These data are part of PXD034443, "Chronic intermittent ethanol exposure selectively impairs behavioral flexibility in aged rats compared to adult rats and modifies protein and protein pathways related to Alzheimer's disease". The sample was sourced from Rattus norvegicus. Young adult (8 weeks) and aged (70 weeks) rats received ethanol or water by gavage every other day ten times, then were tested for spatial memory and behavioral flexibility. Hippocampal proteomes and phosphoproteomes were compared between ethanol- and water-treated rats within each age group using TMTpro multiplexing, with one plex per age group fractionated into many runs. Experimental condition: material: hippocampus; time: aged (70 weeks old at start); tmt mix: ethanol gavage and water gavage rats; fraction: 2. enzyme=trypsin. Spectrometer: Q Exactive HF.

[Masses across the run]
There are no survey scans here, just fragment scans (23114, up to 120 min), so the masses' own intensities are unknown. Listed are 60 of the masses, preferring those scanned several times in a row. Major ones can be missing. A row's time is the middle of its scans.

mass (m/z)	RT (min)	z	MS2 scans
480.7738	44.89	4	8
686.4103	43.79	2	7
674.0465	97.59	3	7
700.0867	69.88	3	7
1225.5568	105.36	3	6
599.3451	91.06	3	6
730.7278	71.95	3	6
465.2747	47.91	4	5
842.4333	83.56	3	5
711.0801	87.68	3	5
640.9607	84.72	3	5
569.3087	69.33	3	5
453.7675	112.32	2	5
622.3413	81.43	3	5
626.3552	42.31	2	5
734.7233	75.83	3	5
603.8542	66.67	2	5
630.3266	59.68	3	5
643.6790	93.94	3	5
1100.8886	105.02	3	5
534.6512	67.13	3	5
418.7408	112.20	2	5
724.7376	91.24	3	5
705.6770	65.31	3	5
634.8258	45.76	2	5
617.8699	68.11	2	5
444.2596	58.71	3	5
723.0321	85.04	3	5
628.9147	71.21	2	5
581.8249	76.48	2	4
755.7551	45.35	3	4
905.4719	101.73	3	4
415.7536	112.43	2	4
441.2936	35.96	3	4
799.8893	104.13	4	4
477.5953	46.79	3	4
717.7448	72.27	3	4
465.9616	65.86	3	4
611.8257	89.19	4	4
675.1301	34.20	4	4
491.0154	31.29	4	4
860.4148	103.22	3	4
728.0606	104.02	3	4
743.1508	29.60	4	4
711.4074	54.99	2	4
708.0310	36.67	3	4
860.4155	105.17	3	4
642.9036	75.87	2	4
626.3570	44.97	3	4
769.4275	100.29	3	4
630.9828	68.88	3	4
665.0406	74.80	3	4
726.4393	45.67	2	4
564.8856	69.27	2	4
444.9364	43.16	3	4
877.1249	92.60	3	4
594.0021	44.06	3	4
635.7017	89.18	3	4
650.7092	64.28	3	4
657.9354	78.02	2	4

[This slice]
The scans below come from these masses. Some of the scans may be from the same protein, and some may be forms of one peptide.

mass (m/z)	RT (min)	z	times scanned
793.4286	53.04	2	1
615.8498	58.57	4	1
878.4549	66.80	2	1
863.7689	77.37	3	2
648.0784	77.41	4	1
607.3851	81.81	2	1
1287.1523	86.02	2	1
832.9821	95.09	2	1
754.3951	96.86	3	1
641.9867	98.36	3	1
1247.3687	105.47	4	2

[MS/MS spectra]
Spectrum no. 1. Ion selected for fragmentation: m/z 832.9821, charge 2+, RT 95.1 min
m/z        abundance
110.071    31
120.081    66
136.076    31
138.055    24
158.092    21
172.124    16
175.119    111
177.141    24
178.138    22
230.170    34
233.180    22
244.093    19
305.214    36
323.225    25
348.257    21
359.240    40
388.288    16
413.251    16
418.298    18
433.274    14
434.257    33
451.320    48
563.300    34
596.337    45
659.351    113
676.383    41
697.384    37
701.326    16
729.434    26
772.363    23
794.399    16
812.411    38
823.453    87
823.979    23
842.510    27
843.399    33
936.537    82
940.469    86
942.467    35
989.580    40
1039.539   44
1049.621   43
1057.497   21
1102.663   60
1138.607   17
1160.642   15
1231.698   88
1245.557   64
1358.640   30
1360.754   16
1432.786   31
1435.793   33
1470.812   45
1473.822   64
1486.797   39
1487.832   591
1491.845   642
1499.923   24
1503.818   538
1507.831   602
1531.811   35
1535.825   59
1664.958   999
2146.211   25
Match: [TMTpro]-EELFLLQEALR (confidence 0.99)
Protein: Kinesin-like protein KIF21B (Kif21b, F1M5N7)
What each peak is: imm F at 120.08, y1-NH3 at 158.09, y1 at 175.12, intact tag at 305.21, y3 at 359.24, b1 at 434.26, b2 at 563.30, b3 at 676.38, b4 at 823.45, precursor-H2O^2+ at 823.98, y7 at 842.51, b5 at 936.54, y8 at 989.58, b6 at 1049.62, y9 at 1102.66, y10 at 1231.70, b10-NH3 at 1473.82, precursor at 1664.96

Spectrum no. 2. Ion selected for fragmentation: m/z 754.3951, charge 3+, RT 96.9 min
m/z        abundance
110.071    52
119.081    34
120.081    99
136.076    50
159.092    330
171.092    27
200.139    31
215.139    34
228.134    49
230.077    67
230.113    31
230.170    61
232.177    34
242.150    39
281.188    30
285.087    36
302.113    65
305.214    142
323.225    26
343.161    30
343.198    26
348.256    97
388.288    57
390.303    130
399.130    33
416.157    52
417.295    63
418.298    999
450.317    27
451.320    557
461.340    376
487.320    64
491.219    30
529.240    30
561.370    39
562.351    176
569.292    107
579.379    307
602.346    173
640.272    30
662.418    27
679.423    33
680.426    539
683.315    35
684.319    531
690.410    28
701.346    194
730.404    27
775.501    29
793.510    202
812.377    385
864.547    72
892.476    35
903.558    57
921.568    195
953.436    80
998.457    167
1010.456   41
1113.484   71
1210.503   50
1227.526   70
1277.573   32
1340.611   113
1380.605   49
Match: [TMTpro]-IC[Trioxidation]DQWDNLGALTQK[TMTpro] (confidence 0.90)
Protein: Alpha-actinin-1 (Actn1, Q9Z1P2)
What each peak is: imm W at 159.09, internal-NL-CO at 200.14, internal-LT at 215.14, internal-NL at 228.13, internal-DN at 230.08, internal-TQ at 230.11, internal-LGA at 242.15, internal-WD at 302.11, intact tag at 305.21, internal-DNL at 343.16, internal-LTQ at 343.20, a1 at 390.30, internal-WDN at 416.16, b1 at 418.30, y1 at 451.32, internal-WDNL at 529.24, y2-H2O at 561.37, y2-NH3 at 562.35, b2 at 569.29, y2 at 579.38, y3-H2O at 662.42, y3 at 680.43, b3 at 684.32, y4-H2O at 775.50, y4 at 793.51, b4 at 812.38, y5 at 864.55, y6-H2O at 903.56, y6 at 921.57, b5 at 998.46, b6 at 1113.48, b7-NH3 at 1210.50, b7 at 1227.53, b8 at 1340.61, b9-NH3 at 1380.61

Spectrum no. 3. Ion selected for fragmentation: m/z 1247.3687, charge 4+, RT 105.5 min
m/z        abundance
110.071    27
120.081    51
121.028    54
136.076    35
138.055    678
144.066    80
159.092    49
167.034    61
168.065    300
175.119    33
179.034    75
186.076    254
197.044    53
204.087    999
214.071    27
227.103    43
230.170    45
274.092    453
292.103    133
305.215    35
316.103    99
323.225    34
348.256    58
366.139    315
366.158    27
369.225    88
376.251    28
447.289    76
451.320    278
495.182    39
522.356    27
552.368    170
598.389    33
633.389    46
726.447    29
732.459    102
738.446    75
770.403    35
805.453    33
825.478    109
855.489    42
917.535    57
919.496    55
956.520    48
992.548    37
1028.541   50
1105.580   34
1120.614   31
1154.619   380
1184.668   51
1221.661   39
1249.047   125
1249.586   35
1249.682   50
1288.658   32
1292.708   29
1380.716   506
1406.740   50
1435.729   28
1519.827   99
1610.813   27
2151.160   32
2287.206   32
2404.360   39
Match: [TMTpro]-AAPFNNWM[Oxidation]EGAMEDLQDTFIVHTIEEIQGLTTAHEQFK[TMTpro] (confidence 0.60); or [TMTpro]-AAPFNNWMEGAM[Oxidation]EDLQDTFIVHTIEEIQGLTTAHEQFK[TMTpro] (confidence 0.30)
The site of the modification is ambiguous.
Protein: Alpha-actinin-1 (Actn1, Q9Z1P2)
What each peak is (best match): imm H at 110.07, imm F at 120.08, imm W at 159.09, intact tag at 305.22, a1 at 348.26, b1 at 376.25, b2 at 447.29, y1 at 451.32, y2 at 598.39, y3 at 726.45, b5 at 805.45, y4 at 855.49, b6 at 919.50, y5 at 992.55, b7 at 1105.58, y19^2+ at 1249.68

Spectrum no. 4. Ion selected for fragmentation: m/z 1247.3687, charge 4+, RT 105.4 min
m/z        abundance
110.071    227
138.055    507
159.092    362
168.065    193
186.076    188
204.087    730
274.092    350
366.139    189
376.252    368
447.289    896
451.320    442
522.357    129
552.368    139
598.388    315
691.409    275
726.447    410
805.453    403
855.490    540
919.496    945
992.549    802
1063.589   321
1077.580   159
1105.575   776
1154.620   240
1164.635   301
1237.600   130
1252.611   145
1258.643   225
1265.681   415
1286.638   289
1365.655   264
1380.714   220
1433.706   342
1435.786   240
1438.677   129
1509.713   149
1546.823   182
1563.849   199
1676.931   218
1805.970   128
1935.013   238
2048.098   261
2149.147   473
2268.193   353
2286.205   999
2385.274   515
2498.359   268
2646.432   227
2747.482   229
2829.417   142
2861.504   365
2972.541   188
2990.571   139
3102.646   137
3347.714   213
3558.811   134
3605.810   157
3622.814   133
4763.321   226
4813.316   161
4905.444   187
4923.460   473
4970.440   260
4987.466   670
Match: [TMTpro]-AAPFNNWM[Oxidation]EGAMEDLQDTFIVHTIEEIQGLTTAHEQFK[TMTpro] (confidence 0.99)
Protein: Alpha-actinin-1 (Actn1, Q9Z1P2)
What each peak is: imm H at 110.07, imm W at 159.09, b1 at 376.25, b2 at 447.29, y1 at 451.32, y2 at 598.39, b4 at 691.41, y3 at 726.45, b5 at 805.45, y4 at 855.49, b6 at 919.50, y5 at 992.55, y6 at 1063.59, a7 at 1077.58, b7 at 1105.58, y7 at 1164.64, b8 at 1252.61, y8 at 1265.68, y10 at 1435.79, b10 at 1438.68, b11 at 1509.71, y11-NH3 at 1546.82, y11 at 1563.85, y12 at 1676.93, y13 at 1805.97, y14 at 1935.01, y15 at 2048.10, y16 at 2149.15, y17-H2O at 2268.19, y17 at 2286.21, y18 at 2385.27, y19 at 2498.36, y22 at 2861.50, y23-NH3 at 2972.54, y24 at 3102.65, y29 at 3605.81

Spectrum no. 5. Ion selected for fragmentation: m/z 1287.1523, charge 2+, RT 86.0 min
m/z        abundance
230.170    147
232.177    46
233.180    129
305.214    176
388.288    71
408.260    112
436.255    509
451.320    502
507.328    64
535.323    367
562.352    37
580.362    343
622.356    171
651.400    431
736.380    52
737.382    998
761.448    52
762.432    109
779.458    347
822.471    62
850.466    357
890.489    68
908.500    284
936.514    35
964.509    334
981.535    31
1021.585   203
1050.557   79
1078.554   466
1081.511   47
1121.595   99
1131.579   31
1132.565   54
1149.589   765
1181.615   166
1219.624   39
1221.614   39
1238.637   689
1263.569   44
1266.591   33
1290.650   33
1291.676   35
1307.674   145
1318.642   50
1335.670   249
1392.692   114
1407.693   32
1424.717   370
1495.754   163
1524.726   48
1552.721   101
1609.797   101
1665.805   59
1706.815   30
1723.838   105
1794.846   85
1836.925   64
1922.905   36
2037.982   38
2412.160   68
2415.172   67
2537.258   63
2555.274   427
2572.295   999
Match: [TMTpro]-MVSDINNAWGC[Carbamidomethyl]LEQAEK[TMTpro] (confidence 0.99)
Protein: Alpha-actinin-1 (Actn1, Q9Z1P2)
What each peak is: intact tag at 305.21, a1 at 408.26, b1 at 436.26, y1 at 451.32, a2 at 507.33, b2 at 535.32, y2-H2O at 562.35, y2 at 580.36, b3 at 622.36, y3 at 651.40, b4 at 737.38, y4-H2O at 761.45, y4-NH3 at 762.43, y4 at 779.46, a5 at 822.47, b5 at 850.47, y5-H2O at 890.49, y5 at 908.50, a6 at 936.51, b6 at 964.51, y6 at 1021.59, a7 at 1050.56, b7 at 1078.55, a8 at 1121.60, b8-H2O at 1131.58, b8-NH3 at 1132.57, b8 at 1149.59, y7 at 1181.62, y8-NH3 at 1221.61, y8 at 1238.64, a9 at 1307.67, b9-NH3 at 1318.64, b9 at 1335.67, b10 at 1392.69, y9-NH3 at 1407.69, y9 at 1424.72, y10 at 1495.75, a11 at 1524.73, b11 at 1552.72, y11 at 1609.80, b12 at 1665.81, y12-NH3 at 1706.82, y12 at 1723.84, b13 at 1794.85, y13 at 1836.93, b14 at 1922.91

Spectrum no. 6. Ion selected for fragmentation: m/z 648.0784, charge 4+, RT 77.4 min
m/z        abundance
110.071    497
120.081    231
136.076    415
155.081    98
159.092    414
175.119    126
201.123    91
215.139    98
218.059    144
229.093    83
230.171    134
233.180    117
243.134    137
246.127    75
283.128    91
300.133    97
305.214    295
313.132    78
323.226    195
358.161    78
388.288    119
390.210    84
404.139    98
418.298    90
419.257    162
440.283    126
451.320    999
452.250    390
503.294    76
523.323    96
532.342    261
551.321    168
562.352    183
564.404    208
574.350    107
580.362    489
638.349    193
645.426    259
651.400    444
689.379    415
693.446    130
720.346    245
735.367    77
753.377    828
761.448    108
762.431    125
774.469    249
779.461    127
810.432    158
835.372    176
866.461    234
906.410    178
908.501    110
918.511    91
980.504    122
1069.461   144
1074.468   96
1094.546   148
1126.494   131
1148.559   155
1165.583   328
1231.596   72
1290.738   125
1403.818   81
Against scan 5, this peptide measures about 15.99 Da heavier. Recurring here: that scan's y1, y2, y3, y4 and y5. Shifted by that mass: that scan's b1 to 452.25, b2 to 551.32, b3 to 638.35, b4 to 753.38, b5 to 866.46.
Match: [TMTpro]-M[Oxidation]VSDINNAWGC[Carbamidomethyl]LEQAEK[TMTpro] (confidence 0.99)
Protein: Alpha-actinin-1 (Actn1, Q9Z1P2)
What each peak is: imm W at 159.09, internal-LE-CO at 215.14, internal-GC[Carbamidomethyl] at 218.06, internal-NN at 229.09, internal-LE at 243.13, intact tag at 305.21, internal-WGC[Carbamidomethyl] at 404.14, y1 at 451.32, b1 at 452.25, a2 at 523.32, b2 at 551.32, y2-H2O at 562.35, b3-CH4SO at 574.35, y2 at 580.36, b3 at 638.35, y3 at 651.40, b4-CH4SO at 689.38, b4-H2O at 735.37, b4 at 753.38, y4-H2O at 761.45, y4-NH3 at 762.43, y4 at 779.46, b5 at 866.46, y5 at 908.50, b6 at 980.50, b7 at 1094.55, b8-NH3 at 1148.56, b8 at 1165.58

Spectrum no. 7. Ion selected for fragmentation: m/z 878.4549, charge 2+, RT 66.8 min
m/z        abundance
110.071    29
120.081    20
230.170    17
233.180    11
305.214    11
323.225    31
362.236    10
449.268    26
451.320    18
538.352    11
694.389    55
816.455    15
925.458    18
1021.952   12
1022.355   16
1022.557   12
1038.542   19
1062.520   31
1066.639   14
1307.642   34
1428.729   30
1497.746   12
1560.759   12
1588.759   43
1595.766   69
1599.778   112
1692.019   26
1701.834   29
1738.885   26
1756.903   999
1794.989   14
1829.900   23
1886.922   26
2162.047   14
Match: [TMTpro]-GSPQAAMDLSFATR (confidence 0.90)
Protein: Beta-1-syntrophin (Sntb1, A6HRH8)
What each peak is: imm F at 120.08, intact tag at 305.21, b1 at 362.24, b2 at 449.27, y6 at 694.39, b6 at 816.46, b8 at 1062.52, y12 at 1307.64

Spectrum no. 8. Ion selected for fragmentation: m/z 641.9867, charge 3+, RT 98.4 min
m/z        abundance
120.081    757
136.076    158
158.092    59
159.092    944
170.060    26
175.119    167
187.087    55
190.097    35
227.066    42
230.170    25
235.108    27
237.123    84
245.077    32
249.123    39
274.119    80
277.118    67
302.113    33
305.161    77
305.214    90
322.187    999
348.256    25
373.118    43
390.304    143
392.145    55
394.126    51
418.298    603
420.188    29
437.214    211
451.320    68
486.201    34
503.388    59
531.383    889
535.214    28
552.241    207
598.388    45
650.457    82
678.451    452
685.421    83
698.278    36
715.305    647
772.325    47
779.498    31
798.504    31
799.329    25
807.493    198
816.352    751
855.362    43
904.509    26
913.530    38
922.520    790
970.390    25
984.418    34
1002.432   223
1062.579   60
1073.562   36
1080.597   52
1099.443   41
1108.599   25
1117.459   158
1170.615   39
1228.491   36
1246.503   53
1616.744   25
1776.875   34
Match: [TMTpro]-LLFEDWTYDDFR (confidence 0.99)
Protein: Chitinase domain-containing protein 1 (Chid1, A0JPQ9)
What each peak is: imm F at 120.08, imm Y at 136.08, y1-NH3 at 158.09, imm W at 159.09, y1 at 175.12, internal-ED-H2O at 227.07, internal-ED at 245.08, internal-FE-CO at 249.12, internal-DW-CO at 274.12, internal-FE at 277.12, internal-DW at 302.11, y2-NH3 at 305.16, intact tag at 305.21, y2 at 322.19, a1 at 390.30, internal-FED at 392.15, internal-YDD at 394.13, b1 at 418.30, y3-NH3 at 420.19, y3 at 437.21, a2 at 503.39, b2 at 531.38, y4-NH3 at 535.21, y4 at 552.24, a3 at 650.46, b3 at 678.45, y5-NH3 at 698.28, y5 at 715.31, a4 at 779.50, y6-NH3 at 799.33, b4 at 807.49, y6 at 816.35, b5-H2O at 904.51, b5 at 922.52, y7-H2O at 984.42, y7 at 1002.43, y8-H2O at 1099.44, b6 at 1108.60, y8 at 1117.46, y9-H2O at 1228.49, y9 at 1246.50

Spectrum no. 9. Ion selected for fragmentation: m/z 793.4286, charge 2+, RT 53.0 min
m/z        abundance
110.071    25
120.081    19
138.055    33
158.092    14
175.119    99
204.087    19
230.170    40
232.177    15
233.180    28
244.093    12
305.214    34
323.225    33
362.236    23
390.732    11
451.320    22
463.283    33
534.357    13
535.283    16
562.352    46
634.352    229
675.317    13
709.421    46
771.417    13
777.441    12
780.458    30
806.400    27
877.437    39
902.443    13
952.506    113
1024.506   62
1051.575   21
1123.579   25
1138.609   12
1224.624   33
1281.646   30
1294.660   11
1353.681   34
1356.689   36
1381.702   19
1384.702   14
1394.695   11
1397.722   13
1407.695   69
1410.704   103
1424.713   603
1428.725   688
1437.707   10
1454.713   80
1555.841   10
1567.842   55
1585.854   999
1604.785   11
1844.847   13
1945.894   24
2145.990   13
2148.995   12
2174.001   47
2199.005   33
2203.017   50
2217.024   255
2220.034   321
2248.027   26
Match: [TMTpro]-GTVFAGDVSSSVR (confidence 0.99)
Protein: Adhesion G protein-coupled receptor L2 (Adgrl2, O88923)
What each peak is: imm F at 120.08, y1-NH3 at 158.09, y1 at 175.12, intact tag at 305.21, b1 at 362.24, b2 at 463.28, a3 at 534.36, y5 at 535.28, b3 at 562.35, y6 at 634.35, b4 at 709.42, b5 at 780.46, y8 at 806.40, y9 at 877.44, b7 at 952.51, y10 at 1024.51, b8 at 1051.58, y11 at 1123.58, b9 at 1138.61, y12 at 1224.62, b11-H2O at 1294.66, precursor at 1585.85

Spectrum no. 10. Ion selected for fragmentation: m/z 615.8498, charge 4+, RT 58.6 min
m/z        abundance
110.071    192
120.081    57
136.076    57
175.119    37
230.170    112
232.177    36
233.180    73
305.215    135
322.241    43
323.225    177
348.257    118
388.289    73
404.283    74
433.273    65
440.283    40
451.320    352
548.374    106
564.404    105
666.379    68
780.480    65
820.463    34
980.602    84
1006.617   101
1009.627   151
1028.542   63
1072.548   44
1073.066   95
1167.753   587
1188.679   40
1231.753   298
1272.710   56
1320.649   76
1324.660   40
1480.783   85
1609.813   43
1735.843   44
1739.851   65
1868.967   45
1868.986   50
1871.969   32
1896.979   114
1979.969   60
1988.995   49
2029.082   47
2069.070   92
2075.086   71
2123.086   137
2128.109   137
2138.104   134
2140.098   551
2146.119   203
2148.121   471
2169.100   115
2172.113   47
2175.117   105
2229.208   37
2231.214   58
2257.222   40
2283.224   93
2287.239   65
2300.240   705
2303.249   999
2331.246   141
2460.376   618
Match: no peptide assigned

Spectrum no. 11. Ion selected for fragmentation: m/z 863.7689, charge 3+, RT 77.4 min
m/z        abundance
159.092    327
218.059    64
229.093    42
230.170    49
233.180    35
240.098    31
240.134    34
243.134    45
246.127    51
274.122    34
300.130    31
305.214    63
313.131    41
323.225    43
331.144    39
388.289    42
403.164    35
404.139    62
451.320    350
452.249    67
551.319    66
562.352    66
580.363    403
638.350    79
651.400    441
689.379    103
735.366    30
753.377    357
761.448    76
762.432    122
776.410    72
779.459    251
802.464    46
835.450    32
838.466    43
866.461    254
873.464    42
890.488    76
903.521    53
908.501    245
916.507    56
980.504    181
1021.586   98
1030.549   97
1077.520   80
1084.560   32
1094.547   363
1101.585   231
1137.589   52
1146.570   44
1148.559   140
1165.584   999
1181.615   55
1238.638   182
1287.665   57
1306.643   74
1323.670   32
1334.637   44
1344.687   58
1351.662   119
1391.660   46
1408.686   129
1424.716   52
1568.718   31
Same neutral mass as scan 6, at another charge and at about the same time. The peaks in common include scan 6's b6, b7, b8, y1, y2, y3, y4 and y5.
Match: [TMTpro]-M[Oxidation]VSDINNAWGC[Carbamidomethyl]LEQAEK[TMTpro] (confidence 0.99)
Protein: Alpha-actinin-1 (Actn1, Q9Z1P2)
What each peak is: imm W at 159.09, internal-GC[Carbamidomethyl] at 218.06, internal-NN at 229.09, internal-LE at 243.13, internal-C[Carbamidomethyl]L-CO at 246.13, internal-C[Carbamidomethyl]L at 274.12, internal-NNA at 300.13, intact tag at 305.21, internal-GC[Carbamidomethyl]L at 331.14, internal-C[Carbamidomethyl]LE at 403.16, internal-WGC[Carbamidomethyl] at 404.14, y1 at 451.32, b1 at 452.25, b2 at 551.32, y2-H2O at 562.35, y2 at 580.36, b3 at 638.35, y3 at 651.40, b4-CH4SO at 689.38, b4-H2O at 735.37, b4 at 753.38, y4-H2O at 761.45, y4-NH3 at 762.43, y4 at 779.46, b5-CH4SO at 802.46, a5 at 838.47, b5 at 866.46, y5-H2O at 890.49, y5 at 908.50, b6-CH4SO at 916.51, b6 at 980.50, y6 at 1021.59, b7-CH4SO at 1030.55, b7-NH3 at 1077.52, b7 at 1094.55, b8-CH4SO at 1101.59, a8 at 1137.59, b8-NH3 at 1148.56, b8 at 1165.58, y7 at 1181.62, y8 at 1238.64, b9-CH4SO at 1287.67, a9 at 1323.67, b9-NH3 at 1334.64, b10-CH4SO at 1344.69, b9 at 1351.66, b10-NH3 at 1391.66, b10 at 1408.69, y9 at 1424.72, b11 at 1568.72

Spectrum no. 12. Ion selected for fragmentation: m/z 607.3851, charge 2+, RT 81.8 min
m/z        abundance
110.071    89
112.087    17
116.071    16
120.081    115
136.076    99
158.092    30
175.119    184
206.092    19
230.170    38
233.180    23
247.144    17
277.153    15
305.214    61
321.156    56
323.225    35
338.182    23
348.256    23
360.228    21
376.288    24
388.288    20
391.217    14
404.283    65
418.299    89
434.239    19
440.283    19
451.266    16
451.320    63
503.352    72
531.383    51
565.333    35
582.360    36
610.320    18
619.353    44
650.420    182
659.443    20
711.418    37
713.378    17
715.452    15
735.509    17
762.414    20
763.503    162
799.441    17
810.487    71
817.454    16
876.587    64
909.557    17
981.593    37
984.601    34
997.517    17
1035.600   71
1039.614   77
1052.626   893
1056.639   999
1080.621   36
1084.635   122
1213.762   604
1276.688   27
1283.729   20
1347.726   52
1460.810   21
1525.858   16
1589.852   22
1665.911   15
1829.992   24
Match: [TMTpro]-VVFIIYR (confidence 0.99)
Protein: Adhesion G protein-coupled receptor L2 (Adgrl2, O88923)
What each peak is: imm R-NH3 at 112.09, imm F at 120.08, imm Y at 136.08, y1-NH3 at 158.09, y1 at 175.12, intact tag at 305.21, y2-NH3 at 321.16, y2 at 338.18, internal-VFI at 360.23, a1 at 376.29, b1 at 404.28, y3-NH3 at 434.24, y3 at 451.27, b2 at 503.35, b3 at 650.42, y5 at 711.42, a4 at 735.51, b4 at 763.50, y6 at 810.49, b5 at 876.59, precursor at 1213.76

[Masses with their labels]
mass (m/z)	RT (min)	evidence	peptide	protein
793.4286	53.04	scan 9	[TMTpro]-GTVFAGDVSSSVR	Adgrl2
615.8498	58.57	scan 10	not assigned	-
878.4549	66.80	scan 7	[TMTpro]-GSPQAAMDLSFATR	Sntb1
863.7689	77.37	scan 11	[TMTpro]-M[Oxidation]VSDINNAWGC[Carbamidomethyl]LEQAEK[TMTpro]	Actn1
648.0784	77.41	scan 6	[TMTpro]-M[Oxidation]VSDINNAWGC[Carbamidomethyl]LEQAEK[TMTpro]	Actn1
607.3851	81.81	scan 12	[TMTpro]-VVFIIYR	Adgrl2
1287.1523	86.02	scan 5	[TMTpro]-MVSDINNAWGC[Carbamidomethyl]LEQAEK[TMTpro]	Actn1
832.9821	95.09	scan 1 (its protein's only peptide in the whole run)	[TMTpro]-EELFLLQEALR	Kif21b (rests on one peptide)
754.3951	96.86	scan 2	[TMTpro]-IC[Trioxidation]DQWDNLGALTQK[TMTpro]	Actn1
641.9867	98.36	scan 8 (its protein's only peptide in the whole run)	[TMTpro]-LLFEDWTYDDFR	Chid1 (rests on one peptide)
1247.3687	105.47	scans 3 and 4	[TMTpro]-AAPFNNWM[Oxidation]EGAMEDLQDTFIVHTIEEIQGLTTAHEQFK[TMTpro]	Actn1

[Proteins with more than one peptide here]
- Scans 2, 3, 4, 5, 6 and 11: 3 peptides of Alpha-actinin-1 (Actn1, Q9Z1P2). These scans cover residues 360-376, 479-492 and 518-555 of its 892 residues.
- Scans 9 and 12: 2 peptides of Adhesion G protein-coupled receptor L2 (Adgrl2, O88923). These scans cover residues 556-568 and 719-725 of its 1487 residues.